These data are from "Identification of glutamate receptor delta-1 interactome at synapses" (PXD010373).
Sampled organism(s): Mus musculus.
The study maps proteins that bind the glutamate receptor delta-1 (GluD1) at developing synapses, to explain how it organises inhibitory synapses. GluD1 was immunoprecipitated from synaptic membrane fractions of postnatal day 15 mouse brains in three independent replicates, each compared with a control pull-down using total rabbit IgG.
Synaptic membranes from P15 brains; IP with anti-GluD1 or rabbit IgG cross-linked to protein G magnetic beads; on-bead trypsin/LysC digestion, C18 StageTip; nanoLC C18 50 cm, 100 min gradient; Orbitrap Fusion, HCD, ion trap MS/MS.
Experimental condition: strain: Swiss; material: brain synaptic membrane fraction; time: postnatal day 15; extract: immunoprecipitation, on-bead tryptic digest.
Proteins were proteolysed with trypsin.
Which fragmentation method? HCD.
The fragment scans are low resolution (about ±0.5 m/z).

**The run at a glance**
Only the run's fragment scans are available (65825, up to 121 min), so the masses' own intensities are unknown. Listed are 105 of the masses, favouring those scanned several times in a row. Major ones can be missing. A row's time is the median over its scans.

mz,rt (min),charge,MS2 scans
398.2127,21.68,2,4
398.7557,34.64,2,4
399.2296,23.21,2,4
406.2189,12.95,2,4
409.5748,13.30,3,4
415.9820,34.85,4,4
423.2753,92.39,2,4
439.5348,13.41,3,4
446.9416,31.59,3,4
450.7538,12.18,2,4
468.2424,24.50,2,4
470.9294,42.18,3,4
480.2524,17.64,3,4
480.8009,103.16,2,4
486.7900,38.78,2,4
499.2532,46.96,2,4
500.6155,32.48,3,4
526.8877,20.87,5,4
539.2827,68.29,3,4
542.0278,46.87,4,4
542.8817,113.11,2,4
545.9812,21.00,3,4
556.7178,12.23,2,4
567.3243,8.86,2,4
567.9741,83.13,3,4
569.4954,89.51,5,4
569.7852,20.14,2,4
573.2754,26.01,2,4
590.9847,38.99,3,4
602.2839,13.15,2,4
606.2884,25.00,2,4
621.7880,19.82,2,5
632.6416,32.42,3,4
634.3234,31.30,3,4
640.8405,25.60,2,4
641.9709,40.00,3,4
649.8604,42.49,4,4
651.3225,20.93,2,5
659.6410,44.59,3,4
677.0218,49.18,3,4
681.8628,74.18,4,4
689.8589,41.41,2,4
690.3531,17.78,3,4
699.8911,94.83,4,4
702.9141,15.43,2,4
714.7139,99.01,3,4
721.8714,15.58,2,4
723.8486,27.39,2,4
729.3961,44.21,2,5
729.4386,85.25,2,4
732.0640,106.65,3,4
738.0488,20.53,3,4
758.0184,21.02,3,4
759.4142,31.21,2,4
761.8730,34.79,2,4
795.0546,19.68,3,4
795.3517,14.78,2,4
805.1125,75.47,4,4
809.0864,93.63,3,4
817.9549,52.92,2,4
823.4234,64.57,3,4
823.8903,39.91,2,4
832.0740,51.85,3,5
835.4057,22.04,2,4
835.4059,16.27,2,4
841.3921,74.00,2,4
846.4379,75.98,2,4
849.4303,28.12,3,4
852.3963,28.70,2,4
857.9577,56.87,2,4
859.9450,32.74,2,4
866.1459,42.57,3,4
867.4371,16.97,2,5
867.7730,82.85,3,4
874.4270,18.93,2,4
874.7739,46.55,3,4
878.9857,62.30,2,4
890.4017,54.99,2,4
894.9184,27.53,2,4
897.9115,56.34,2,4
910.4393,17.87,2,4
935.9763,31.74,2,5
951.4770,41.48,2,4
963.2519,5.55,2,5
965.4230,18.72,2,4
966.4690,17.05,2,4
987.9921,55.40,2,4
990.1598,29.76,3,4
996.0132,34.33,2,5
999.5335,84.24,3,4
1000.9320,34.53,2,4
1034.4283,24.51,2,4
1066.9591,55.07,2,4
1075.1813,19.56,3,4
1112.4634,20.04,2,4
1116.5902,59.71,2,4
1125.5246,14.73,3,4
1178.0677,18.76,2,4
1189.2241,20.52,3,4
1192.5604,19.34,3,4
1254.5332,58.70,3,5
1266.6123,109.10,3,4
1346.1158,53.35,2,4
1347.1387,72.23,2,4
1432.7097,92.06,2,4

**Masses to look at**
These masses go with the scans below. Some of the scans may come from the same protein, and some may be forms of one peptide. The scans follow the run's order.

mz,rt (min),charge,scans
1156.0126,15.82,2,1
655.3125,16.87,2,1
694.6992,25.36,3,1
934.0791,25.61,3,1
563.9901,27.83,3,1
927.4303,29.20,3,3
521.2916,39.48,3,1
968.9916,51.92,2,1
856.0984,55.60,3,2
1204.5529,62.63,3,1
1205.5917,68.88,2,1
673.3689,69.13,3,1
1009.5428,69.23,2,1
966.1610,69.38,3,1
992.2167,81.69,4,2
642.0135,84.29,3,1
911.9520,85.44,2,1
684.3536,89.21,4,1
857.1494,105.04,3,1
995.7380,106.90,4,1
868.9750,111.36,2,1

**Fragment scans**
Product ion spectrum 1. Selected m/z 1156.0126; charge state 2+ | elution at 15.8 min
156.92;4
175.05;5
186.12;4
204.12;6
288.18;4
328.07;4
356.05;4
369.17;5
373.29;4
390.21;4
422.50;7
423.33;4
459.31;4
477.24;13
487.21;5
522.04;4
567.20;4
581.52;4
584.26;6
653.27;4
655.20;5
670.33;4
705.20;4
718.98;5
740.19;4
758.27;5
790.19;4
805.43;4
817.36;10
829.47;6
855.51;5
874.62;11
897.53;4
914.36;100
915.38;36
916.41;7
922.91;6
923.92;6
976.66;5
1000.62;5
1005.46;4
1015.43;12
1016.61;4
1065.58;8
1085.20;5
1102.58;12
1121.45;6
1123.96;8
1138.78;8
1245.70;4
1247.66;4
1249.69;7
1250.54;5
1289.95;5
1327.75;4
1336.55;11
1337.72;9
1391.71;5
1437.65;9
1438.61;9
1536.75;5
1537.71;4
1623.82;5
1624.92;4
Candidate: NNGSNNSSVTSFSTPPQDSSQR (0.99)
What each peak is:
156.92;4 unassigned
175.05;5 y1
186.12;4 unassigned
204.12;6 unassigned
288.18;4 unassigned
328.07;4 unassigned
356.05;4 b4-17
369.17;5 unassigned
373.29;4 unassigned
390.21;4 y3
422.50;7 unassigned
423.33;4 unassigned
459.31;4 unassigned
477.24;13 y4
487.21;5 b5
522.04;4 unassigned
567.20;4 unassigned
581.52;4 unassigned
584.26;6 b6-17
653.27;4 unassigned
655.20;5 unassigned
670.33;4 b7-18
705.20;4 unassigned
718.98;5 unassigned
740.19;4 unassigned
758.27;5 b8-17
790.19;4 unassigned
805.43;4 unassigned
817.36;10 y7
829.47;6 unassigned
855.51;5 unassigned
874.62;11 b9
897.53;4 y8-17
914.36;100 y8
915.38;36 y8 M+1
916.41;7 unassigned
922.91;6 unassigned
923.92;6 unassigned
976.66;5 unassigned
1000.62;5 unassigned
1005.46;4 unassigned
1015.43;12 y9
1016.61;4 y9 M+1
1065.58;8 unassigned
1085.20;5 unassigned
1102.58;12 y10
1121.45;6 unassigned
1123.96;8 unassigned
1138.78;8 unassigned
1245.70;4 unassigned
1247.66;4 unassigned
1249.69;7 y11
1250.54;5 y11 M+1
1289.95;5 unassigned
1327.75;4 unassigned
1336.55;11 y12
1337.72;9 y12 M+1
1391.71;5 unassigned
1437.65;9 y13
1438.61;9 y13 M+1
1536.75;5 y14
1537.71;4 y14 M+1
1623.82;5 y15
1624.92;4 y15 M+1

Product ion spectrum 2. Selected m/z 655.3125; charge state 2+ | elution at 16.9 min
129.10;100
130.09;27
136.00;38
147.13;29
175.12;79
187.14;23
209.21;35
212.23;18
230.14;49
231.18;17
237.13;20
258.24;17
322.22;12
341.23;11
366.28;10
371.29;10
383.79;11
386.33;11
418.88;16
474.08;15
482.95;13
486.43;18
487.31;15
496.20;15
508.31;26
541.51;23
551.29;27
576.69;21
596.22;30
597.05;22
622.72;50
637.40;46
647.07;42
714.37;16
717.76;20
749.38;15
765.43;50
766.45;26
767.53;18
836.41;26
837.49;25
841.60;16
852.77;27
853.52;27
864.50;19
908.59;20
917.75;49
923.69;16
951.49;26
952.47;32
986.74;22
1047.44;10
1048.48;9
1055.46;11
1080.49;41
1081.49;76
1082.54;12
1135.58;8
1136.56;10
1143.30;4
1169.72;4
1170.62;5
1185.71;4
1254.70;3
Candidate: TQEDAKEWFR (0.99)
What each peak is:
129.10;100 unassigned
130.09;27 unassigned
136.00;38 unassigned
147.13;29 unassigned
175.12;79 y1
187.14;23 unassigned
209.21;35 unassigned
212.23;18 unassigned
230.14;49 b2
231.18;17 unassigned
237.13;20 unassigned
258.24;17 unassigned
322.22;12 y2
341.23;11 b3-18
366.28;10 unassigned
371.29;10 unassigned
383.79;11 unassigned
386.33;11 unassigned
418.88;16 y6^2
474.08;15 b4
482.95;13 unassigned
486.43;18 unassigned
487.31;15 unassigned
496.20;15 unassigned
508.31;26 y3
541.51;23 unassigned
551.29;27 unassigned
576.69;21 unassigned
596.22;30 unassigned
597.05;22 unassigned
622.72;50 unassigned
637.40;46 y4
647.07;42 unassigned
714.37;16 unassigned
717.76;20 unassigned
749.38;15 unassigned
765.43;50 y5
766.45;26 y5 M+1
767.53;18 unassigned
836.41;26 y6
837.49;25 unassigned
841.60;16 unassigned
852.77;27 unassigned
853.52;27 unassigned
864.50;19 unassigned
908.59;20 unassigned
917.75;49 unassigned
923.69;16 unassigned
951.49;26 y7
952.47;32 unassigned
986.74;22 unassigned
1047.44;10 unassigned
1048.48;9 unassigned
1055.46;11 unassigned
1080.49;41 y8
1081.49;76 unassigned
1082.54;12 unassigned
1135.58;8 b9
1136.56;10 unassigned
1143.30;4 unassigned
1169.72;4 unassigned
1170.62;5 unassigned
1185.71;4 unassigned
1254.70;3 unassigned

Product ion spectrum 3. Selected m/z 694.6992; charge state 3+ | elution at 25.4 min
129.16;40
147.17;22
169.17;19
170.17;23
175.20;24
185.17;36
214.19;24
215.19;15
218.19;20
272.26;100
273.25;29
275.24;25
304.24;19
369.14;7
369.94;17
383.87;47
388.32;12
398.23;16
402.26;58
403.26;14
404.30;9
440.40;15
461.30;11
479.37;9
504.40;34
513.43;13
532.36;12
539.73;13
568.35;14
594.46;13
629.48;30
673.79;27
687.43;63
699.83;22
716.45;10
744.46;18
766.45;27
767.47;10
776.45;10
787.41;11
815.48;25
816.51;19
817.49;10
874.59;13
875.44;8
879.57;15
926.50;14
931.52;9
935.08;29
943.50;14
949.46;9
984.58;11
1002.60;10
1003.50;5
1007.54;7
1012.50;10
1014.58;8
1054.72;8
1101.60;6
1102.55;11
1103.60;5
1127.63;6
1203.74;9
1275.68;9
Candidate: VNPATQPVSSSAQATLQPGTK (0.99)
What each peak is:
129.16;40 y1-18
147.17;22 y1
169.17;19 unassigned
170.17;23 unassigned
175.20;24 unassigned
185.17;36 unassigned
214.19;24 b2
215.19;15 unassigned
218.19;20 unassigned
272.26;100 unassigned
273.25;29 unassigned
275.24;25 unassigned
304.24;19 unassigned
369.14;7 unassigned
369.94;17 unassigned
383.87;47 unassigned
388.32;12 unassigned
398.23;16 unassigned
402.26;58 y4
403.26;14 y4 M+1
404.30;9 unassigned
440.40;15 unassigned
461.30;11 unassigned
479.37;9 unassigned
504.40;34 unassigned
513.43;13 unassigned
532.36;12 unassigned
539.73;13 unassigned
568.35;14 unassigned
594.46;13 unassigned
629.48;30 y13-18^2
673.79;27 unassigned
687.43;63 y14^2
699.83;22 unassigned
716.45;10 unassigned
744.46;18 y7
766.45;27 unassigned
767.47;10 unassigned
776.45;10 unassigned
787.41;11 unassigned
815.48;25 y8
816.51;19 unassigned
817.49;10 unassigned
874.59;13 unassigned
875.44;8 unassigned
879.57;15 unassigned
926.50;14 unassigned
931.52;9 unassigned
935.08;29 y19^2
943.50;14 y9
949.46;9 unassigned
984.58;11 unassigned
1002.60;10 unassigned
1003.50;5 unassigned
1007.54;7 unassigned
1012.50;10 unassigned
1014.58;8 y10
1054.72;8 unassigned
1101.60;6 y11
1102.55;11 unassigned
1103.60;5 unassigned
1127.63;6 unassigned
1203.74;9 unassigned
1275.68;9 y13

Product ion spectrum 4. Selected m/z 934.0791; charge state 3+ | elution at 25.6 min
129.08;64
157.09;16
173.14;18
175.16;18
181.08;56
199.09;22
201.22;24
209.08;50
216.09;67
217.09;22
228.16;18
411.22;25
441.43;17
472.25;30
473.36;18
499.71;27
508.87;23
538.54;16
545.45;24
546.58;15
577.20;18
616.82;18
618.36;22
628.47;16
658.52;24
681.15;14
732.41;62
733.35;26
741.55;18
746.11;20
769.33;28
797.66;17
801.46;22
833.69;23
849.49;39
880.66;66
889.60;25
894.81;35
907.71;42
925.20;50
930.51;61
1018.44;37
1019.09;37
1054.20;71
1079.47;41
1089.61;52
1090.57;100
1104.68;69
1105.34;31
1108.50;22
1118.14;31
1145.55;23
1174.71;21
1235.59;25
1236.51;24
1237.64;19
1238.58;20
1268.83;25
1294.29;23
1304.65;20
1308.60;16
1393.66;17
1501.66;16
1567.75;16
Candidate: SQTDTEGNVTAESSSAGVSMEPSHYTK (0.90)
What each peak is:
129.08;64 y1-18
157.09;16 unassigned
173.14;18 unassigned
175.16;18 unassigned
181.08;56 unassigned
199.09;22 b2-17
201.22;24 unassigned
209.08;50 unassigned
216.09;67 b2
217.09;22 unassigned
228.16;18 unassigned
411.22;25 y3
441.43;17 unassigned
472.25;30 unassigned
473.36;18 unassigned
499.71;27 unassigned
508.87;23 unassigned
538.54;16 unassigned
545.45;24 unassigned
546.58;15 unassigned
577.20;18 unassigned
616.82;18 unassigned
618.36;22 y11^2 or y5-17
628.47;16 unassigned
658.52;24 unassigned
681.15;14 unassigned
732.41;62 y6
733.35;26 y6 M+1
741.55;18 unassigned
746.11;20 unassigned
769.33;28 unassigned
797.66;17 unassigned
801.46;22 unassigned
833.69;23 unassigned
849.49;39 unassigned
880.66;66 unassigned
889.60;25 unassigned
894.81;35 unassigned
907.71;42 unassigned
925.20;50 unassigned
930.51;61 unassigned
1018.44;37 unassigned
1019.09;37 unassigned
1054.20;71 unassigned
1079.47;41 y9
1089.61;52 unassigned
1090.57;100 unassigned
1104.68;69 b11
1105.34;31 unassigned
1108.50;22 unassigned
1118.14;31 b23-18^2
1145.55;23 unassigned
1174.71;21 unassigned
1235.59;25 y11
1236.51;24 y11 M+1
1237.64;19 unassigned
1238.58;20 unassigned
1268.83;25 unassigned
1294.29;23 unassigned
1304.65;20 unassigned
1308.60;16 unassigned
1393.66;17 y13
1501.66;16 unassigned
1567.75;16 y15

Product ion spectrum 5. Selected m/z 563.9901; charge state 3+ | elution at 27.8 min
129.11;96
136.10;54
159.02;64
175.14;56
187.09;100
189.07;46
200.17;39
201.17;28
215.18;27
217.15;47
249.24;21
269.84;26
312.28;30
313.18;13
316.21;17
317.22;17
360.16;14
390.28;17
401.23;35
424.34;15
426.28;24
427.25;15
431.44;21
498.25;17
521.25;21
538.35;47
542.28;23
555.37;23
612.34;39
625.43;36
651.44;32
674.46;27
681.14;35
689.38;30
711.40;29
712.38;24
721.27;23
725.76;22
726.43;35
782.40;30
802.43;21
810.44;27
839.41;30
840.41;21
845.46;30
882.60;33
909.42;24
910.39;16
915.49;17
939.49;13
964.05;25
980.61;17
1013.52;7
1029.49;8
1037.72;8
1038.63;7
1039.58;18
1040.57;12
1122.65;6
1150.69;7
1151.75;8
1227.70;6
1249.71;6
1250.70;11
Candidate: KLAQPITVQVWNHR (0.99)
What each peak is:
129.11;96 unassigned
136.10;54 unassigned
159.02;64 immonium W
175.14;56 y1
187.09;100 unassigned
189.07;46 unassigned
200.17;39 unassigned
201.17;28 unassigned
215.18;27 unassigned
217.15;47 unassigned
249.24;21 unassigned
269.84;26 b5^2
312.28;30 y2
313.18;13 unassigned
316.21;17 unassigned
317.22;17 unassigned
360.16;14 unassigned
390.28;17 unassigned
401.23;35 unassigned
424.34;15 b4-17
426.28;24 y3
427.25;15 unassigned
431.44;21 unassigned
498.25;17 unassigned
521.25;21 b5-17 or y13^3
538.35;47 b5
542.28;23 unassigned
555.37;23 unassigned
612.34;39 y4
625.43;36 y10^2
651.44;32 b6
674.46;27 unassigned
681.14;35 unassigned
689.38;30 y11^2
711.40;29 y5
712.38;24 unassigned
721.27;23 unassigned
725.76;22 unassigned
726.43;35 unassigned
782.40;30 unassigned
802.43;21 unassigned
810.44;27 unassigned
839.41;30 y6
840.41;21 y6 M+1
845.46;30 unassigned
882.60;33 unassigned
909.42;24 unassigned
910.39;16 unassigned
915.49;17 unassigned
939.49;13 unassigned
964.05;25 unassigned
980.61;17 unassigned
1013.52;7 unassigned
1029.49;8 unassigned
1037.72;8 unassigned
1038.63;7 unassigned
1039.58;18 y8
1040.57;12 y8 M+1
1122.65;6 unassigned
1150.69;7 unassigned
1151.75;8 unassigned
1227.70;6 unassigned
1249.71;6 y10
1250.70;11 unassigned

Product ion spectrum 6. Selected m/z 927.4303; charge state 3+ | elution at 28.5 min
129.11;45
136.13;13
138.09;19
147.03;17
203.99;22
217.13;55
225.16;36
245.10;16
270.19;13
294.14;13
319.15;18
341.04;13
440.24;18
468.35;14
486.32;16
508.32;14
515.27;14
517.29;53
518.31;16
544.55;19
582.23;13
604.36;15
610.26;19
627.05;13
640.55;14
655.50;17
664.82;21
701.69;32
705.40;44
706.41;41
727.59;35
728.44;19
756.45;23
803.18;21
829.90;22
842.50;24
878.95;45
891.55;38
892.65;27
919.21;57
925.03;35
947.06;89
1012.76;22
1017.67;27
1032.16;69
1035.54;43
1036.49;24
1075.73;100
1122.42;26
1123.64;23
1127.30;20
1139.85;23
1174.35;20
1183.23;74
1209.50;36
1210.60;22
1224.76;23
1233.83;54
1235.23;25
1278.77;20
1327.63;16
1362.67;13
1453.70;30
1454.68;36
Candidate: SHSAGGLQDTATNSPFSSGSSVTSPSGTR (0.90)
What each peak is:
129.11;45 unassigned
136.13;13 unassigned
138.09;19 unassigned
147.03;17 unassigned
203.99;22 unassigned
217.13;55 unassigned
225.16;36 b2
245.10;16 unassigned
270.19;13 unassigned
294.14;13 b3-18
319.15;18 unassigned
341.04;13 unassigned
440.24;18 b5
468.35;14 unassigned
486.32;16 unassigned
508.32;14 unassigned
515.27;14 unassigned
517.29;53 y5
518.31;16 y5 M+1
544.55;19 unassigned
582.23;13 unassigned
604.36;15 y6
610.26;19 b7
627.05;13 unassigned
640.55;14 unassigned
655.50;17 b14-18^2
664.82;21 unassigned
701.69;32 unassigned
705.40;44 y7
706.41;41 unassigned
727.59;35 y15^2
728.44;19 unassigned
756.45;23 unassigned
803.18;21 unassigned
829.90;22 b17^2
842.50;24 unassigned
878.95;45 unassigned
891.55;38 y9
892.65;27 y9 M+1
919.21;57 unassigned
925.03;35 unassigned
947.06;89 unassigned
1012.76;22 unassigned
1017.67;27 unassigned
1032.16;69 unassigned
1035.54;43 y11
1036.49;24 y11 M+1
1075.73;100 unassigned
1122.42;26 y12
1123.64;23 unassigned
1127.30;20 unassigned
1139.85;23 unassigned
1174.35;20 unassigned
1183.23;74 unassigned
1209.50;36 y13
1210.60;22 y13 M+1
1224.76;23 b26^2
1233.83;54 unassigned
1235.23;25 y26^2
1278.77;20 y27^2
1327.63;16 b14
1362.67;13 unassigned
1453.70;30 y15
1454.68;36 unassigned

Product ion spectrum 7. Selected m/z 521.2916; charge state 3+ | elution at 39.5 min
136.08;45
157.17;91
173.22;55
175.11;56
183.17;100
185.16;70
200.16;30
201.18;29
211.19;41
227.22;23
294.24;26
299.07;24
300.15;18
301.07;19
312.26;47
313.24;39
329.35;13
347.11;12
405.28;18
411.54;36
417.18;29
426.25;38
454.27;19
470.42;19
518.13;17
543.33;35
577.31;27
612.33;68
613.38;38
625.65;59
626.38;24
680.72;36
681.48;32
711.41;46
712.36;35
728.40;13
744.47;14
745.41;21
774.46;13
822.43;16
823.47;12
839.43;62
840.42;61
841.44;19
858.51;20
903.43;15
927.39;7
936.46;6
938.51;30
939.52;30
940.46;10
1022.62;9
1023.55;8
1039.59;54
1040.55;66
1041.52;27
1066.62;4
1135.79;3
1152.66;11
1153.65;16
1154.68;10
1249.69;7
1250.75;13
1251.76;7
Compared with scan 5, the neutral mass is about 128.10 Da lighter. The peaks in common include that scan's y2, y3, y4, y5, y6, y8, y10 and y10^2.
Candidate: LAQPITVQVWNHR (0.99)
What each peak is:
136.08;45 unassigned
157.17;91 a2 or y1-18
173.22;55 unassigned
175.11;56 y1
183.17;100 unassigned
185.16;70 b2
200.16;30 unassigned
201.18;29 unassigned
211.19;41 unassigned
227.22;23 unassigned
294.24;26 y2-18
299.07;24 unassigned
300.15;18 unassigned
301.07;19 unassigned
312.26;47 y2
313.24;39 unassigned
329.35;13 unassigned
347.11;12 unassigned
405.28;18 unassigned
411.54;36 unassigned
417.18;29 b8-18^2 or y10^3
426.25;38 y3
454.27;19 unassigned
470.42;19 unassigned
518.13;17 unassigned
543.33;35 unassigned
577.31;27 y9^2
612.33;68 y4
613.38;38 unassigned
625.65;59 y10^2
626.38;24 unassigned
680.72;36 unassigned
681.48;32 unassigned
711.41;46 y5
712.36;35 unassigned
728.40;13 unassigned
744.47;14 unassigned
745.41;21 unassigned
774.46;13 unassigned
822.43;16 y6-17
823.47;12 unassigned
839.43;62 y6
840.42;61 unassigned
841.44;19 unassigned
858.51;20 unassigned
903.43;15 unassigned
927.39;7 unassigned
936.46;6 unassigned
938.51;30 y7
939.52;30 unassigned
940.46;10 unassigned
1022.62;9 unassigned
1023.55;8 unassigned
1039.59;54 y8
1040.55;66 unassigned
1041.52;27 unassigned
1066.62;4 unassigned
1135.79;3 unassigned
1152.66;11 y9
1153.65;16 unassigned
1154.68;10 unassigned
1249.69;7 y10
1250.75;13 b11
1251.76;7 b11 M+1

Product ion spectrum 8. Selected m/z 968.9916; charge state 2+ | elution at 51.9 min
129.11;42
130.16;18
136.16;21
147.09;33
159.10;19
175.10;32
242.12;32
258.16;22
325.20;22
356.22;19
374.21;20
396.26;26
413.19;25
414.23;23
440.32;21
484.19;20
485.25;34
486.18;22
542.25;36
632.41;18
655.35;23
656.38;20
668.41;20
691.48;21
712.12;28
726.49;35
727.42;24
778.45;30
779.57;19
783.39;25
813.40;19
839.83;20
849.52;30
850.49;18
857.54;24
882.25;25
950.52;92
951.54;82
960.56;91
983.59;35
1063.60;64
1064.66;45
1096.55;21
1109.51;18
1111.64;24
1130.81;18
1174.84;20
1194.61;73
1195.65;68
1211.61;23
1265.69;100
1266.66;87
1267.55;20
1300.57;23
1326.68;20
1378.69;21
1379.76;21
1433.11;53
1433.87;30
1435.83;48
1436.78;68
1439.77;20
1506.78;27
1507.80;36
Candidate: QSGSAAGLAMITASGATVTSR (0.99)
What each peak is:
129.11;42 unassigned
130.16;18 unassigned
136.16;21 unassigned
147.09;33 unassigned
159.10;19 unassigned
175.10;32 y1
242.12;32 unassigned
258.16;22 unassigned
325.20;22 unassigned
356.22;19 unassigned
374.21;20 unassigned
396.26;26 unassigned
413.19;25 b5-18
414.23;23 unassigned
440.32;21 unassigned
484.19;20 b6-18
485.25;34 b6-17
486.18;22 unassigned
542.25;36 b7-17
632.41;18 unassigned
655.35;23 b8-17
656.38;20 unassigned
668.41;20 unassigned
691.48;21 y7
712.12;28 unassigned
726.49;35 unassigned
727.42;24 unassigned
778.45;30 y8
779.57;19 y8 M+1
783.39;25 unassigned
813.40;19 unassigned
839.83;20 unassigned
849.52;30 y9
850.49;18 y9 M+1
857.54;24 unassigned
882.25;25 unassigned
950.52;92 y10
951.54;82 unassigned
960.56;91 unassigned
983.59;35 unassigned
1063.60;64 y11
1064.66;45 y11 M+1
1096.55;21 unassigned
1109.51;18 unassigned
1111.64;24 unassigned
1130.81;18 unassigned
1174.84;20 unassigned
1194.61;73 y12
1195.65;68 y12 M+1
1211.61;23 unassigned
1265.69;100 y13
1266.66;87 y13 M+1
1267.55;20 unassigned
1300.57;23 unassigned
1326.68;20 unassigned
1378.69;21 y14
1379.76;21 y14 M+1
1433.11;53 unassigned
1433.87;30 unassigned
1435.83;48 y15
1436.78;68 unassigned
1439.77;20 unassigned
1506.78;27 y16
1507.80;36 unassigned

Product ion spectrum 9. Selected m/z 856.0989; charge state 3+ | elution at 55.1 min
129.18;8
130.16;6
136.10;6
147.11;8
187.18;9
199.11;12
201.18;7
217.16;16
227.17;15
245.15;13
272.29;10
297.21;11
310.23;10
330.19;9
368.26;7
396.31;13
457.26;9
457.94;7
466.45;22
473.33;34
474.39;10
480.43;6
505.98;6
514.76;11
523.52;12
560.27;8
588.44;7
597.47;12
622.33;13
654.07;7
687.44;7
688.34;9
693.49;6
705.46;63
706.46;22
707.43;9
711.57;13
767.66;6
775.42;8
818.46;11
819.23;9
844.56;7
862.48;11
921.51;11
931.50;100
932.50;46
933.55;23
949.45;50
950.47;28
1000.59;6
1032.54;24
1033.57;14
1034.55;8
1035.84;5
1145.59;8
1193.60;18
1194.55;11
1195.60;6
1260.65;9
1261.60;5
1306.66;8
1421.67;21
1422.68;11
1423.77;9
Candidate: RVSGGSGSSSSPFLDLTPEPGAAVYK (0.99)
What each peak is:
129.18;8 unassigned
130.16;6 unassigned
136.10;6 immonium Y
147.11;8 y1
187.18;9 unassigned
199.11;12 unassigned
201.18;7 unassigned
217.16;16 unassigned
227.17;15 unassigned
245.15;13 unassigned
272.29;10 unassigned
297.21;11 unassigned
310.23;10 y2
330.19;9 unassigned
368.26;7 unassigned
396.31;13 unassigned
457.26;9 b5
457.94;7 unassigned
466.45;22 y9^2 or b11-18^2
473.33;34 unassigned
474.39;10 unassigned
480.43;6 y4
505.98;6 unassigned
514.76;11 unassigned
523.52;12 unassigned
560.27;8 unassigned
588.44;7 b13-18^2
597.47;12 b13^2
622.33;13 unassigned
654.07;7 b14^2
687.44;7 unassigned
688.34;9 b8
693.49;6 unassigned
705.46;63 y7
706.46;22 y7 M+1
707.43;9 unassigned
711.57;13 b15^2
767.66;6 unassigned
775.42;8 b9
818.46;11 b17^2
819.23;9 unassigned
844.56;7 unassigned
862.48;11 b10
921.51;11 unassigned
931.50;100 y9
932.50;46 y9 M+1
933.55;23 unassigned
949.45;50 b11
950.47;28 b11 M+1
1000.59;6 unassigned
1032.54;24 y10
1033.57;14 y10 M+1
1034.55;8 unassigned
1035.84;5 unassigned
1145.59;8 y11
1193.60;18 b13
1194.55;11 b13 M+1
1195.60;6 unassigned
1260.65;9 y12
1261.60;5 y12 M+1
1306.66;8 b14
1421.67;21 b15
1422.68;11 b15 M+1
1423.77;9 unassigned

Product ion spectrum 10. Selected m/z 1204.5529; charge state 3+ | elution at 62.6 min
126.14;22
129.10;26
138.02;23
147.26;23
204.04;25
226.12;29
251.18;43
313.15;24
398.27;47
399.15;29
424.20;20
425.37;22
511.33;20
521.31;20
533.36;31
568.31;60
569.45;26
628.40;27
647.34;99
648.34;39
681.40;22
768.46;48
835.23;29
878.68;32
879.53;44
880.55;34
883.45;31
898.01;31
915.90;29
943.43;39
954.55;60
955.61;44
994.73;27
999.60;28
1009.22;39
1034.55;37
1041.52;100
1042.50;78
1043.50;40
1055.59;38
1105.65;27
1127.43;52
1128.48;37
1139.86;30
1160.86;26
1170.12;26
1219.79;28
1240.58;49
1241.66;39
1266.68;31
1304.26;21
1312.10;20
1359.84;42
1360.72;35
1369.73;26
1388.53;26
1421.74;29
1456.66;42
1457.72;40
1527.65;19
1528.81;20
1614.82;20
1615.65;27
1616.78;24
Candidate: SSSDRNPPLSPQSSIDSELSASELDEDSIGSNYK (0.99)
What each peak is:
126.14;22 unassigned
129.10;26 y1-18
138.02;23 unassigned
147.26;23 y1
204.04;25 unassigned
226.12;29 unassigned
251.18;43 unassigned
313.15;24 unassigned
398.27;47 unassigned
399.15;29 unassigned
424.20;20 y3
425.37;22 unassigned
511.33;20 y4
521.31;20 b10^2
533.36;31 b5
568.31;60 y5
569.45;26 y5 M+1
628.40;27 unassigned
647.34;99 b6
648.34;39 b6 M+1
681.40;22 y6
768.46;48 y7
835.23;29 b16^2
878.68;32 b17^2
879.53;44 unassigned
880.55;34 unassigned
883.45;31 y8
898.01;31 unassigned
915.90;29 unassigned
943.43;39 unassigned
954.55;60 b9
955.61;44 b9 M+1
994.73;27 unassigned
999.60;28 b19^2
1009.22;39 unassigned
1034.55;37 unassigned
1041.52;100 b10
1042.50;78 b10 M+1
1043.50;40 unassigned
1055.59;38 unassigned
1105.65;27 unassigned
1127.43;52 y10
1128.48;37 y10 M+1
1139.86;30 unassigned
1160.86;26 unassigned
1170.12;26 unassigned
1219.79;28 unassigned
1240.58;49 y11
1241.66;39 y11 M+1
1266.68;31 b12
1304.26;21 unassigned
1312.10;20 unassigned
1359.84;42 unassigned
1360.72;35 unassigned
1369.73;26 y12
1388.53;26 unassigned
1421.74;29 unassigned
1456.66;42 y13
1457.72;40 y13 M+1
1527.65;19 y14
1528.81;20 y14 M+1
1614.82;20 y15
1615.65;27 unassigned
1616.78;24 unassigned

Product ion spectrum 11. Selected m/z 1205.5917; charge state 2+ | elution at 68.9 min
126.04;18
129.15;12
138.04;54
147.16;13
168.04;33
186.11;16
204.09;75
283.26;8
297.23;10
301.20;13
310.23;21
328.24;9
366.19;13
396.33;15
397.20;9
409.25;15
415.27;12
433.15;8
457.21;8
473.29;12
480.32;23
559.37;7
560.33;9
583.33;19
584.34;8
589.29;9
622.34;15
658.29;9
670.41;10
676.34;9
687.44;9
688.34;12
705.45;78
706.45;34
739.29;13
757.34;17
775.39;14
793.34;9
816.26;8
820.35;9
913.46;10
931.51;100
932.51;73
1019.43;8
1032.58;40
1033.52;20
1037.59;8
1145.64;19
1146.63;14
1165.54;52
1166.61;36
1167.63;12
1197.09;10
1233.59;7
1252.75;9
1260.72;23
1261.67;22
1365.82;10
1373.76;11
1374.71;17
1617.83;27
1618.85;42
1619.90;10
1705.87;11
Relative to scan 9, the neutral mass is about 156.11 Da lighter. Shared peaks include that scan's y1, y2, y4, y7, y9, y10, y11 and y12. Moved by the same mass: that scan's b5 to 301.20 (b4 here), b11 to 793.34 (b10 here), b13 to 1037.59 (b12 here).
Candidate: VSGGSGSSSSPFLDLTPEPGAAVYK (0.99)
What each peak is:
126.04;18 unassigned
129.15;12 y1-18
138.04;54 unassigned
147.16;13 y1
168.04;33 unassigned
186.11;16 unassigned
204.09;75 unassigned
283.26;8 b4-18
297.23;10 unassigned
301.20;13 b4
310.23;21 y2
328.24;9 unassigned
366.19;13 unassigned
396.33;15 unassigned
397.20;9 unassigned
409.25;15 y3
415.27;12 unassigned
433.15;8 unassigned
457.21;8 unassigned
473.29;12 unassigned
480.32;23 y4
559.37;7 unassigned
560.33;9 unassigned
583.33;19 unassigned
584.34;8 unassigned
589.29;9 unassigned
622.34;15 unassigned
658.29;9 unassigned
670.41;10 unassigned
676.34;9 unassigned
687.44;9 y7-18 or y13^2
688.34;12 b9-18
705.45;78 y7
706.45;34 y7 M+1
739.29;13 unassigned
757.34;17 unassigned
775.39;14 b10-18
793.34;9 b10
816.26;8 unassigned
820.35;9 unassigned
913.46;10 y9-18
931.51;100 y9
932.51;73 y9 M+1
1019.43;8 b12-18
1032.58;40 y10
1033.52;20 y10 M+1
1037.59;8 b12
1145.64;19 y11
1146.63;14 y11 M+1
1165.54;52 unassigned
1166.61;36 unassigned
1167.63;12 unassigned
1197.09;10 unassigned
1233.59;7 unassigned
1252.75;9 unassigned
1260.72;23 y12
1261.67;22 y12 M+1
1365.82;10 unassigned
1373.76;11 y13
1374.71;17 unassigned
1617.83;27 y15
1618.85;42 unassigned
1619.90;10 unassigned
1705.87;11 b18

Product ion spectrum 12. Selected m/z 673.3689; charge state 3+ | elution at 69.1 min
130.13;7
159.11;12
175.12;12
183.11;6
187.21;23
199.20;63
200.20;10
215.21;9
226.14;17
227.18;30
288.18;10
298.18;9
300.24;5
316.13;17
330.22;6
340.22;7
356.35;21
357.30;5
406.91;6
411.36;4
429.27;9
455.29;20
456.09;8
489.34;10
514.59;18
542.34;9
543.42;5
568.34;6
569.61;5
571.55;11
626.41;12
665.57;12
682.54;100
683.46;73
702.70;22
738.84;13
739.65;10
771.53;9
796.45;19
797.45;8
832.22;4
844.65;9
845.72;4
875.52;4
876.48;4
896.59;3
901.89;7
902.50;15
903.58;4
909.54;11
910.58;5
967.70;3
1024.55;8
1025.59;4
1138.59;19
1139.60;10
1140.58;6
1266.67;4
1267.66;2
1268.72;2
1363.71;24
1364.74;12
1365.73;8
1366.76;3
Candidate: LIEWLPQNDLLGHSNIR (0.99)
What each peak is:
130.13;7 unassigned
159.11;12 immonium W
175.12;12 y1
183.11;6 unassigned
187.21;23 unassigned
199.20;63 a2
200.20;10 unassigned
215.21;9 unassigned
226.14;17 unassigned
227.18;30 b2
288.18;10 y2
298.18;9 unassigned
300.24;5 unassigned
316.13;17 unassigned
330.22;6 unassigned
340.22;7 unassigned
356.35;21 b3
357.30;5 b3 M+1
406.91;6 unassigned
411.36;4 unassigned
429.27;9 unassigned
455.29;20 y8^2 or y12^3
456.09;8 unassigned
489.34;10 y4
514.59;18 unassigned
542.34;9 b4
543.42;5 unassigned
568.34;6 unassigned
569.61;5 unassigned
571.55;11 unassigned
626.41;12 y5
665.57;12 unassigned
682.54;100 y12^2
683.46;73 unassigned
702.70;22 unassigned
738.84;13 y13^2
739.65;10 unassigned
771.53;9 unassigned
796.45;19 y7
797.45;8 y7 M+1
832.22;4 y14^2
844.65;9 unassigned
845.72;4 unassigned
875.52;4 unassigned
876.48;4 unassigned
896.59;3 y15^2
901.89;7 unassigned
902.50;15 unassigned
903.58;4 unassigned
909.54;11 y8
910.58;5 y8 M+1
967.70;3 unassigned
1024.55;8 y9
1025.59;4 y9 M+1
1138.59;19 y10
1139.60;10 y10 M+1
1140.58;6 unassigned
1266.67;4 y11
1267.66;2 y11 M+1
1268.72;2 unassigned
1363.71;24 y12
1364.74;12 y12 M+1
1365.73;8 unassigned
1366.76;3 unassigned

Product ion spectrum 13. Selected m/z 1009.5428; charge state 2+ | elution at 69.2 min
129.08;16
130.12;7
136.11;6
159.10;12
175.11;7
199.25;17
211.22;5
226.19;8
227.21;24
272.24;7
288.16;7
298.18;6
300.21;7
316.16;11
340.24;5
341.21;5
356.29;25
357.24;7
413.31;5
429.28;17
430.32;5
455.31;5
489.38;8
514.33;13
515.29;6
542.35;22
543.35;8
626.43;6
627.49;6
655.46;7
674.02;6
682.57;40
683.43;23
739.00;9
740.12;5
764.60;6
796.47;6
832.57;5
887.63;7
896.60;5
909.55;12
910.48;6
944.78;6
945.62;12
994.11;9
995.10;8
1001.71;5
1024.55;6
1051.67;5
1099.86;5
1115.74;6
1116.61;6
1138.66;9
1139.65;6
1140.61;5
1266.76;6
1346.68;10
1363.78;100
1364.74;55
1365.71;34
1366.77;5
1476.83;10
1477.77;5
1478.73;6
The same neutral mass as scan 12, in a different charge state and at about the same time. Recurring here: that scan's y8, y9, y10, y11, y12, y12^2, y13^2 and y15^2.
Candidate: LIEWLPQNDLLGHSNIR (0.99)
What each peak is:
129.08;16 unassigned
130.12;7 unassigned
136.11;6 unassigned
159.10;12 immonium W
175.11;7 y1
199.25;17 a2
211.22;5 unassigned
226.19;8 unassigned
227.21;24 b2
272.24;7 unassigned
288.16;7 y2
298.18;6 unassigned
300.21;7 unassigned
316.16;11 unassigned
340.24;5 unassigned
341.21;5 unassigned
356.29;25 b3
357.24;7 b3 M+1
413.31;5 unassigned
429.28;17 unassigned
430.32;5 unassigned
455.31;5 y8^2
489.38;8 y4
514.33;13 a4
515.29;6 unassigned
542.35;22 b4
543.35;8 b4 M+1
626.43;6 y5
627.49;6 unassigned
655.46;7 b5
674.02;6 unassigned
682.57;40 y12^2
683.43;23 y6
739.00;9 y13^2
740.12;5 unassigned
764.60;6 unassigned
796.47;6 y7
832.57;5 unassigned
887.63;7 unassigned
896.60;5 y15^2
909.55;12 y8
910.48;6 y8 M+1
944.78;6 unassigned
945.62;12 unassigned
994.11;9 unassigned
995.10;8 unassigned
1001.71;5 unassigned
1024.55;6 y9
1051.67;5 unassigned
1099.86;5 unassigned
1115.74;6 unassigned
1116.61;6 unassigned
1138.66;9 y10
1139.65;6 y10 M+1
1140.61;5 unassigned
1266.76;6 y11
1346.68;10 y12-17
1363.78;100 y12
1364.74;55 y12 M+1
1365.71;34 unassigned
1366.77;5 unassigned
1476.83;10 y13
1477.77;5 y13 M+1
1478.73;6 unassigned

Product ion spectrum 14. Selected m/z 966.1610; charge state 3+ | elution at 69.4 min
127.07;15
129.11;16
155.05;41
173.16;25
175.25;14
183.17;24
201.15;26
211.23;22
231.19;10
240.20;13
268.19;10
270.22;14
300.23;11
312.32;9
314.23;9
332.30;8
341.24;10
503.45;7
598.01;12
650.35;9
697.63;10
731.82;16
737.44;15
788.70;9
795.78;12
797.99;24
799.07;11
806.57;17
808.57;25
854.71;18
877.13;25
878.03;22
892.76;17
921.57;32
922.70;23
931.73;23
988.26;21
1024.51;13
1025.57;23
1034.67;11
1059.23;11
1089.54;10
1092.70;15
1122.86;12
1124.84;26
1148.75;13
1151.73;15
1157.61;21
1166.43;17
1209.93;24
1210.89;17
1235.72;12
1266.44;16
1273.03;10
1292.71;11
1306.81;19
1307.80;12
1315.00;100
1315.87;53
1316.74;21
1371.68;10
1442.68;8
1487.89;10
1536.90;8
Candidate: GPLPLSSQ(+0.98)HRGDTDQASNILASFGLSAR (0.35); else GPLPLSSQHRGDTDQ(+0.98)ASNILASFGLSAR (0.35); else GPLPLSSQHR(+0.98)GDTDQASNILASFGLSAR (0.05); else GPLPLSSQHRGDTDQASNILASFGLSAR picked at isotope +1 (0.05)
What each peak is (top candidate):
127.07;15 a2
129.11;16 unassigned
155.05;41 b2
173.16;25 unassigned
175.25;14 y1
183.17;24 unassigned
201.15;26 unassigned
211.23;22 unassigned
231.19;10 unassigned
240.20;13 a3
268.19;10 b3
270.22;14 unassigned
300.23;11 unassigned
312.32;9 unassigned
314.23;9 unassigned
332.30;8 unassigned
341.24;10 unassigned
503.45;7 y5
598.01;12 unassigned
650.35;9 y6
697.63;10 unassigned
731.82;16 b14^2
737.44;15 y7
788.70;9 unassigned
795.78;12 unassigned
797.99;24 unassigned
799.07;11 unassigned
806.57;17 unassigned
808.57;25 y8
854.71;18 unassigned
877.13;25 unassigned
878.03;22 unassigned
892.76;17 unassigned
921.57;32 y9
922.70;23 y9 M+1
931.73;23 unassigned
988.26;21 unassigned
1024.51;13 unassigned
1025.57;23 unassigned
1034.67;11 y10
1059.23;11 unassigned
1089.54;10 unassigned
1092.70;15 unassigned
1122.86;12 unassigned
1124.84;26 unassigned
1148.75;13 y11
1151.73;15 unassigned
1157.61;21 unassigned
1166.43;17 y22^2
1209.93;24 unassigned
1210.89;17 unassigned
1235.72;12 y12
1266.44;16 unassigned
1273.03;10 unassigned
1292.71;11 unassigned
1306.81;19 y13
1307.80;12 y13 M+1
1315.00;100 y25^2
1315.87;53 unassigned
1316.74;21 unassigned
1371.68;10 y26^2
1442.68;8 unassigned
1487.89;10 unassigned
1536.90;8 unassigned

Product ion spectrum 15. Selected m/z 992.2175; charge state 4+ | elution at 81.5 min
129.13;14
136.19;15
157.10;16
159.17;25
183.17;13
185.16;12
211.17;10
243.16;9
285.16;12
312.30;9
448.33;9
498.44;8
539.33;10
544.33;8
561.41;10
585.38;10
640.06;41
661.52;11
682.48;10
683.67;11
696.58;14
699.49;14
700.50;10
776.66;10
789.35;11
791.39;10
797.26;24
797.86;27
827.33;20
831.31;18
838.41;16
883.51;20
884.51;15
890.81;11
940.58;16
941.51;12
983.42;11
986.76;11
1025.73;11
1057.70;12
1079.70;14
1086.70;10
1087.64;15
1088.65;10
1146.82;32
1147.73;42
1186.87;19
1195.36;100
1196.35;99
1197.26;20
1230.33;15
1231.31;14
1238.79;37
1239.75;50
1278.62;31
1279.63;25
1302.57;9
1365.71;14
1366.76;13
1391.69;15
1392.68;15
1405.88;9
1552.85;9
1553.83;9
Candidate: VGQYLKDEDDDLVSPPNTEGNQWYDFLQNSTHLK (0.99)
What each peak is:
129.13;14 a2 or y1-18
136.19;15 immonium Y
157.10;16 b2
159.17;25 immonium W
183.17;13 unassigned
185.16;12 unassigned
211.17;10 unassigned
243.16;9 unassigned
285.16;12 b3
312.30;9 unassigned
448.33;9 b4
498.44;8 y4
539.33;10 unassigned
544.33;8 b5-17 or y9^2
561.41;10 b5
585.38;10 y5
640.06;41 b11^2
661.52;11 unassigned
682.48;10 unassigned
683.67;11 y11^2
696.58;14 b12^2
699.49;14 y6
700.50;10 unassigned
776.66;10 y12^2
789.35;11 b14^2
791.39;10 unassigned
797.26;24 y20^3
797.86;27 unassigned
827.33;20 y7
831.31;18 unassigned
838.41;16 unassigned
883.51;20 unassigned
884.51;15 unassigned
890.81;11 unassigned
940.58;16 y8
941.51;12 y8 M+1
983.42;11 unassigned
986.76;11 unassigned
1025.73;11 unassigned
1057.70;12 unassigned
1079.70;14 unassigned
1086.70;10 unassigned
1087.64;15 y9
1088.65;10 y9 M+1
1146.82;32 y19^2
1147.73;42 unassigned
1186.87;19 unassigned
1195.36;100 y20^2
1196.35;99 unassigned
1197.26;20 unassigned
1230.33;15 unassigned
1231.31;14 unassigned
1238.79;37 y21^2
1239.75;50 unassigned
1278.62;31 b11
1279.63;25 b11 M+1
1302.57;9 unassigned
1365.71;14 y11
1366.76;13 y11 M+1
1391.69;15 b12
1392.68;15 b12 M+1
1405.88;9 unassigned
1552.85;9 unassigned
1553.83;9 unassigned

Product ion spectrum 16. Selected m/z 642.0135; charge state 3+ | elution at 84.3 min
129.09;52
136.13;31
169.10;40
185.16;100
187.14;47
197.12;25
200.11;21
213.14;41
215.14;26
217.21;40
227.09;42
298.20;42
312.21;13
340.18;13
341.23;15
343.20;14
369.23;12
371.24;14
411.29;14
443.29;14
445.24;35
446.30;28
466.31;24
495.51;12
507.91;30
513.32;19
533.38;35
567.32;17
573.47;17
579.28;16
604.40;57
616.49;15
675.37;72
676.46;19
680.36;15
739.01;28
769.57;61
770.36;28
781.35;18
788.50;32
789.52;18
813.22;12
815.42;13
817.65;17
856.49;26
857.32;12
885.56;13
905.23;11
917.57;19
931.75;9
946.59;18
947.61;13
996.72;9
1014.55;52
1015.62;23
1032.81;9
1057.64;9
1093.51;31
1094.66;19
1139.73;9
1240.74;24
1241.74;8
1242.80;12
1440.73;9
Candidate: VLSSPAEFFELMKGQIK (0.99)
What each peak is:
129.09;52 y1-18
136.13;31 unassigned
169.10;40 unassigned
185.16;100 a2
187.14;47 unassigned
197.12;25 unassigned
200.11;21 unassigned
213.14;41 b2
215.14;26 unassigned
217.21;40 unassigned
227.09;42 unassigned
298.20;42 unassigned
312.21;13 unassigned
340.18;13 unassigned
341.23;15 unassigned
343.20;14 unassigned
369.23;12 b4-18
371.24;14 y3-17
411.29;14 unassigned
443.29;14 unassigned
445.24;35 y4
446.30;28 unassigned
466.31;24 b5-18
495.51;12 unassigned
507.91;30 unassigned
513.32;19 unassigned
533.38;35 unassigned
567.32;17 unassigned
573.47;17 y5
579.28;16 unassigned
604.40;57 unassigned
616.49;15 unassigned
675.37;72 unassigned
676.46;19 unassigned
680.36;15 unassigned
739.01;28 unassigned
769.57;61 y13^2
770.36;28 unassigned
781.35;18 unassigned
788.50;32 unassigned
789.52;18 unassigned
813.22;12 y14^2
815.42;13 unassigned
817.65;17 y7
856.49;26 y15^2
857.32;12 unassigned
885.56;13 unassigned
905.23;11 unassigned
917.57;19 unassigned
931.75;9 unassigned
946.59;18 y8
947.61;13 y8 M+1
996.72;9 unassigned
1014.55;52 unassigned
1015.62;23 unassigned
1032.81;9 unassigned
1057.64;9 unassigned
1093.51;31 y9
1094.66;19 y9 M+1
1139.73;9 unassigned
1240.74;24 y10
1241.74;8 y10 M+1
1242.80;12 unassigned
1440.73;9 y12

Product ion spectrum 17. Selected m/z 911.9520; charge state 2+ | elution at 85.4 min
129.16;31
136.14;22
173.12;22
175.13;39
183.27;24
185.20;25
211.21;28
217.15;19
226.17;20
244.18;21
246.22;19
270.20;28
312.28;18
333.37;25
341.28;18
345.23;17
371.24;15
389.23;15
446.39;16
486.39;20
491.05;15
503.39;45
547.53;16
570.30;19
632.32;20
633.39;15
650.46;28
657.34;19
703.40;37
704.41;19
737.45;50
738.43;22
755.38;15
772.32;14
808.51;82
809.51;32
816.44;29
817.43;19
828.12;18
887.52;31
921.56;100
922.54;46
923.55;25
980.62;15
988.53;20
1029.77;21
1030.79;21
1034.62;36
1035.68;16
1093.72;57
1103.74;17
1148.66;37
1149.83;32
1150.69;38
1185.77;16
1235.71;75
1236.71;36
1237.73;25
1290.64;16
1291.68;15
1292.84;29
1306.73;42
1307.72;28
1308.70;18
Candidate: GDTDQASNILASFGLSAR (0.99)
What each peak is:
129.16;31 unassigned
136.14;22 unassigned
173.12;22 b2
175.13;39 y1
183.27;24 unassigned
185.20;25 unassigned
211.21;28 unassigned
217.15;19 unassigned
226.17;20 unassigned
244.18;21 unassigned
246.22;19 y2
270.20;28 unassigned
312.28;18 unassigned
333.37;25 y3
341.28;18 unassigned
345.23;17 unassigned
371.24;15 b4-18
389.23;15 b4
446.39;16 y4
486.39;20 y5-17
491.05;15 unassigned
503.39;45 y5
547.53;16 unassigned
570.30;19 b6-18
632.32;20 y6-18
633.39;15 unassigned
650.46;28 y6
657.34;19 b7-18
703.40;37 unassigned
704.41;19 unassigned
737.45;50 y7
738.43;22 y7 M+1
755.38;15 unassigned
772.32;14 b8-17
808.51;82 y8
809.51;32 y8 M+1
816.44;29 unassigned
817.43;19 unassigned
828.12;18 unassigned
887.52;31 unassigned
921.56;100 y9
922.54;46 y9 M+1
923.55;25 unassigned
980.62;15 unassigned
988.53;20 unassigned
1029.77;21 unassigned
1030.79;21 unassigned
1034.62;36 y10
1035.68;16 y10 M+1
1093.72;57 unassigned
1103.74;17 unassigned
1148.66;37 y11
1149.83;32 y11 M+1
1150.69;38 unassigned
1185.77;16 unassigned
1235.71;75 y12
1236.71;36 y12 M+1
1237.73;25 unassigned
1290.64;16 unassigned
1291.68;15 unassigned
1292.84;29 unassigned
1306.73;42 y13
1307.72;28 y13 M+1
1308.70;18 unassigned

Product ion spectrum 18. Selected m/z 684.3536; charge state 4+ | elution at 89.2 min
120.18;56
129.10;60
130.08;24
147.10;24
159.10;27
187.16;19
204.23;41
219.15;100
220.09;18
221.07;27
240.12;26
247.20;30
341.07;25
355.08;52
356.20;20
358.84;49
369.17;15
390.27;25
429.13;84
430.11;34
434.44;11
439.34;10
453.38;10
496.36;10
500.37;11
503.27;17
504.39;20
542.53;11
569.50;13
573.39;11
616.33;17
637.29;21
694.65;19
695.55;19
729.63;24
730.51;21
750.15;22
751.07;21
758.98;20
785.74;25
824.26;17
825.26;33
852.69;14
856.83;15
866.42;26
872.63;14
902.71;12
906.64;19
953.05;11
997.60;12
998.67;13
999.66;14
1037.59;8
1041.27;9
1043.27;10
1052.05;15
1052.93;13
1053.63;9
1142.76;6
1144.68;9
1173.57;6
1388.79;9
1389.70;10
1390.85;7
Candidate: FVQEKPTTTSVQDEFMHLLLWGK (0.99)
What each peak is:
120.18;56 immonium F
129.10;60 y1-18
130.08;24 unassigned
147.10;24 y1
159.10;27 immonium W
187.16;19 y2-17
204.23;41 y2
219.15;100 a2
220.09;18 unassigned
221.07;27 unassigned
240.12;26 unassigned
247.20;30 b2
341.07;25 unassigned
355.08;52 unassigned
356.20;20 unassigned
358.84;49 unassigned
369.17;15 unassigned
390.27;25 y3
429.13;84 unassigned
430.11;34 unassigned
434.44;11 unassigned
439.34;10 unassigned
453.38;10 unassigned
496.36;10 unassigned
500.37;11 unassigned
503.27;17 y4
504.39;20 b4
542.53;11 unassigned
569.50;13 unassigned
573.39;11 unassigned
616.33;17 y5
637.29;21 unassigned
694.65;19 unassigned
695.55;19 unassigned
729.63;24 y6 or b6
730.51;21 unassigned
750.15;22 y12-18^2
751.07;21 unassigned
758.98;20 y12^2
785.74;25 unassigned
824.26;17 unassigned
825.26;33 unassigned
852.69;14 unassigned
856.83;15 unassigned
866.42;26 y7
872.63;14 unassigned
902.71;12 y15^2
906.64;19 unassigned
953.05;11 y16^2
997.60;12 y8
998.67;13 unassigned
999.66;14 unassigned
1037.59;8 unassigned
1041.27;9 unassigned
1043.27;10 y18-18^2
1052.05;15 y18^2
1052.93;13 unassigned
1053.63;9 unassigned
1142.76;6 unassigned
1144.68;9 y9
1173.57;6 b20^2
1388.79;9 y11
1389.70;10 unassigned
1390.85;7 unassigned

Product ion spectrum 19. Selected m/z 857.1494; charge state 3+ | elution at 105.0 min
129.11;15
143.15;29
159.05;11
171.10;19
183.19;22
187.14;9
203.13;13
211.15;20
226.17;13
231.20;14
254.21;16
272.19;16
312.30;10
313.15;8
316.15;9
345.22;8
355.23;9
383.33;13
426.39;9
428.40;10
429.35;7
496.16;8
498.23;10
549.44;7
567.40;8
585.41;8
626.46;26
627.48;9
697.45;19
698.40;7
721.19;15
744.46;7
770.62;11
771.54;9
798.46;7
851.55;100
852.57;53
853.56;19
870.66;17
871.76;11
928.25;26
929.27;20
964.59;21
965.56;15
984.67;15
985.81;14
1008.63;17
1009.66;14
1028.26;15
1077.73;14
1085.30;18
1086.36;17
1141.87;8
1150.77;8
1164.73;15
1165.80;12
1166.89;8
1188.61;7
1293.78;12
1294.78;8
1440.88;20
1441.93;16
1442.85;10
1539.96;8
Candidate: GLTENSLDSLVFESLIPKPILQR (0.99)
What each peak is:
129.11;15 unassigned
143.15;29 a2
159.05;11 unassigned
171.10;19 b2
183.19;22 unassigned
187.14;9 unassigned
203.13;13 unassigned
211.15;20 unassigned
226.17;13 unassigned
231.20;14 unassigned
254.21;16 b3-18
272.19;16 b3
312.30;10 unassigned
313.15;8 unassigned
316.15;9 unassigned
345.22;8 unassigned
355.23;9 unassigned
383.33;13 unassigned
426.39;9 unassigned
428.40;10 unassigned
429.35;7 unassigned
496.16;8 unassigned
498.23;10 b5-17
549.44;7 unassigned
567.40;8 unassigned
585.41;8 b6-17
626.46;26 y5
627.48;9 y5 M+1
697.45;19 b7-18
698.40;7 unassigned
721.19;15 y12^2
744.46;7 unassigned
770.62;11 y13^2
771.54;9 unassigned
798.46;7 unassigned
851.55;100 y7
852.57;53 y7 M+1
853.56;19 unassigned
870.66;17 y15^2
871.76;11 unassigned
928.25;26 y16^2
929.27;20 unassigned
964.59;21 y8
965.56;15 y8 M+1
984.67;15 y17^2
985.81;14 unassigned
1008.63;17 unassigned
1009.66;14 unassigned
1028.26;15 y18^2
1077.73;14 y9
1085.30;18 y19^2
1086.36;17 unassigned
1141.87;8 unassigned
1150.77;8 unassigned
1164.73;15 y10
1165.80;12 y10 M+1
1166.89;8 unassigned
1188.61;7 unassigned
1293.78;12 y11
1294.78;8 y11 M+1
1440.88;20 y12
1441.93;16 y12 M+1
1442.85;10 unassigned
1539.96;8 y13

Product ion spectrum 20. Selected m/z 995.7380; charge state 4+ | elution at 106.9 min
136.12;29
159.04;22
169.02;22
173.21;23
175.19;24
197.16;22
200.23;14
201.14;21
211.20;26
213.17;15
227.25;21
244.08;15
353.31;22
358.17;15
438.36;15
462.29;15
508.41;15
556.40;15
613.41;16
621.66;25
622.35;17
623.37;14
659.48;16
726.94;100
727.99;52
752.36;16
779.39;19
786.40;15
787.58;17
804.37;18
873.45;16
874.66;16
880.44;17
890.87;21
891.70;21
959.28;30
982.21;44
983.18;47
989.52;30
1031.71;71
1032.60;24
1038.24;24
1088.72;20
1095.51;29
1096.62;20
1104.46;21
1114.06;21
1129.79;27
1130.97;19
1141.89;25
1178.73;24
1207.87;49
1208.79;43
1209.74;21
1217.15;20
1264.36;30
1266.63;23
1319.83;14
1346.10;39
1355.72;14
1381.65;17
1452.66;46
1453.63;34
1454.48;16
Candidate: AFLSHGGLNSIFETMYHGVPVVGIPLFGDHYDTMTR picked at isotope +1 (0.95)
What each peak is:
136.12;29 immonium Y
159.04;22 unassigned
169.02;22 unassigned
173.21;23 unassigned
175.19;24 y1
197.16;22 unassigned
200.23;14 unassigned
201.14;21 b2-18
211.20;26 unassigned
213.17;15 unassigned
227.25;21 unassigned
244.08;15 unassigned
353.31;22 unassigned
358.17;15 unassigned
438.36;15 unassigned
462.29;15 y7^2
508.41;15 y4
556.40;15 b5
613.41;16 b6
621.66;25 unassigned
622.35;17 unassigned
623.37;14 unassigned
659.48;16 unassigned
726.94;100 y12^2
727.99;52 unassigned
752.36;16 unassigned
779.39;19 unassigned
786.40;15 y6
787.58;17 unassigned
804.37;18 unassigned
873.45;16 unassigned
874.66;16 unassigned
880.44;17 b9-17
890.87;21 unassigned
891.70;21 unassigned
959.28;30 unassigned
982.21;44 b18^2
983.18;47 unassigned
989.52;30 unassigned
1031.71;71 b19^2
1032.60;24 unassigned
1038.24;24 unassigned
1088.72;20 unassigned
1095.51;29 y9
1096.62;20 y9 M+1
1104.46;21 unassigned
1114.06;21 unassigned
1129.79;27 b21^2
1130.97;19 unassigned
1141.89;25 unassigned
1178.73;24 unassigned
1207.87;49 b23^2
1208.79;43 unassigned
1209.74;21 unassigned
1217.15;20 unassigned
1264.36;30 b24^2
1266.63;23 unassigned
1319.83;14 unassigned
1346.10;39 unassigned
1355.72;14 y11
1381.65;17 unassigned
1452.66;46 y12
1453.63;34 y12 M+1
1454.48;16 unassigned

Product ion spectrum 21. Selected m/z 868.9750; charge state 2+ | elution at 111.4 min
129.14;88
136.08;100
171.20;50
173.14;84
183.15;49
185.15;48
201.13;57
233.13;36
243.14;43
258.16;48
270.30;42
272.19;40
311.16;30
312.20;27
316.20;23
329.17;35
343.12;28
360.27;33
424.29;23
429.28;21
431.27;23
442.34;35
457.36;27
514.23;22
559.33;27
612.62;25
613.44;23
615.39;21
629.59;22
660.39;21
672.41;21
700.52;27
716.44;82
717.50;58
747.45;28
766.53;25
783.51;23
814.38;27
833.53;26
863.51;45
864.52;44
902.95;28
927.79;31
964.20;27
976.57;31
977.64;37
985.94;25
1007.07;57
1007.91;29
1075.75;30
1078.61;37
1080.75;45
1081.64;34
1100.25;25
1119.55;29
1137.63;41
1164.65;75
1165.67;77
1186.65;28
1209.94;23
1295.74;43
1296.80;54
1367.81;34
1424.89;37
Candidate: LSLGAMSTLFPSLFPR (0.99)
What each peak is:
129.14;88 unassigned
136.08;100 unassigned
171.20;50 unassigned
173.14;84 a2
183.15;49 b2-18
185.15;48 unassigned
201.13;57 b2
233.13;36 unassigned
243.14;43 unassigned
258.16;48 unassigned
270.30;42 unassigned
272.19;40 y2
311.16;30 unassigned
312.20;27 unassigned
316.20;23 unassigned
329.17;35 unassigned
343.12;28 unassigned
360.27;33 unassigned
424.29;23 b5-18
429.28;21 unassigned
431.27;23 unassigned
442.34;35 b5
457.36;27 unassigned
514.23;22 unassigned
559.33;27 unassigned
612.62;25 unassigned
613.44;23 unassigned
615.39;21 unassigned
629.59;22 unassigned
660.39;21 b7
672.41;21 unassigned
700.52;27 unassigned
716.44;82 y6
717.50;58 unassigned
747.45;28 unassigned
766.53;25 unassigned
783.51;23 unassigned
814.38;27 unassigned
833.53;26 unassigned
863.51;45 y7
864.52;44 unassigned
902.95;28 unassigned
927.79;31 unassigned
964.20;27 unassigned
976.57;31 y8
977.64;37 unassigned
985.94;25 unassigned
1007.07;57 unassigned
1007.91;29 unassigned
1075.75;30 unassigned
1078.61;37 unassigned
1080.75;45 unassigned
1081.64;34 unassigned
1100.25;25 unassigned
1119.55;29 unassigned
1137.63;41 unassigned
1164.65;75 y10
1165.67;77 unassigned
1186.65;28 unassigned
1209.94;23 unassigned
1295.74;43 y11
1296.80;54 unassigned
1367.81;34 unassigned
1424.89;37 unassigned

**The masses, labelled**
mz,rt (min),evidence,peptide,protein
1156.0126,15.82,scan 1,NNGSNNSSVTSFSTPPQDSSQR,Wdr47
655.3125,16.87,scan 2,TQEDAKEWFR,Nav2
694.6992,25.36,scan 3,VNPATQPVSSSAQATLQPGTK,Nav2
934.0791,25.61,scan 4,SQTDTEGNVTAESSSAGVSMEPSHYTK,Nav2
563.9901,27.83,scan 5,KLAQPITVQVWNHR,Capn5
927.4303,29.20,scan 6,SHSAGGLQDTATNSPFSSGSSVTSPSGTR,Nav2
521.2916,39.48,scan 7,LAQPITVQVWNHR,Capn5
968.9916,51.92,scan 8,QSGSAAGLAMITASGATVTSR,Nav2
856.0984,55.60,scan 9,RVSGGSGSSSSPFLDLTPEPGAAVYK,Psd
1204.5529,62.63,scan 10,SSSDRNPPLSPQSSIDSELSASELDEDSIGSNYK,Slain2
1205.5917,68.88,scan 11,VSGGSGSSSSPFLDLTPEPGAAVYK,Psd
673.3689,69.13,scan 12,LIEWLPQNDLLGHSNIR,Ugt8
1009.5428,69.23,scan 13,LIEWLPQNDLLGHSNIR,Ugt8
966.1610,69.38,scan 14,GPLPLSSQ(+0.98)HRGDTDQASNILASFGLSAR (modification uncertain),Matr3
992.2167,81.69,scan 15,VGQYLKDEDDDLVSPPNTEGNQWYDFLQNSTHLK,Anapc4
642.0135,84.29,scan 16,VLSSPAEFFELMKGQIK,Pgs1
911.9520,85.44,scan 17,GDTDQASNILASFGLSAR,Matr3
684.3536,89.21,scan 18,FVQEKPTTTSVQDEFMHLLLWGK,Anapc4
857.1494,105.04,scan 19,GLTENSLDSLVFESLIPKPILQR,Nav2
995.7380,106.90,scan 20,AFLSHGGLNSIFETMYHGVPVVGIPLFGDHYDTMTR picked at isotope +1,Ugt8
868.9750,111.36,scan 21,LSLGAMSTLFPSLFPR,Anapc15

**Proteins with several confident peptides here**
- Scans 2, 3, 4, 6, 8 and 19: 6 peptides of Neuron navigator 2 (Nav2, V9GXT3). These scans cover residues 624-650, 1069-1089, 1214-1234, 1442-1480 and 2003-2025 of its 2371 residues.
- Scans 5 and 7: 2 peptides of Calpain-5 (Capn5, O08688). These scans cover residues 572-585 of its 640 residues.
- Scans 9 and 11: 2 peptides of PH and SEC7 domain-containing protein 1 (Psd, Q5DTT2). These scans cover residues 734-759 of its 1024 residues.
- Scans 12, 13 and 20: 2 peptides of 2-hydroxyacylsphingosine 1-beta-galactosyltransferase (Ugt8, Q64676). These scans cover residues 337-389 of its 541 residues.
- Scans 14 and 17: 2 peptides of Matrin-3 (Matr3, Q8K310). These scans cover residues 93-120 of its 846 residues.
- Scans 15 and 18: 2 peptides of Anaphase-promoting complex subunit 4 (Anapc4, Q91W96). These scans cover residues 290-312 and 475-508 of its 807 residues.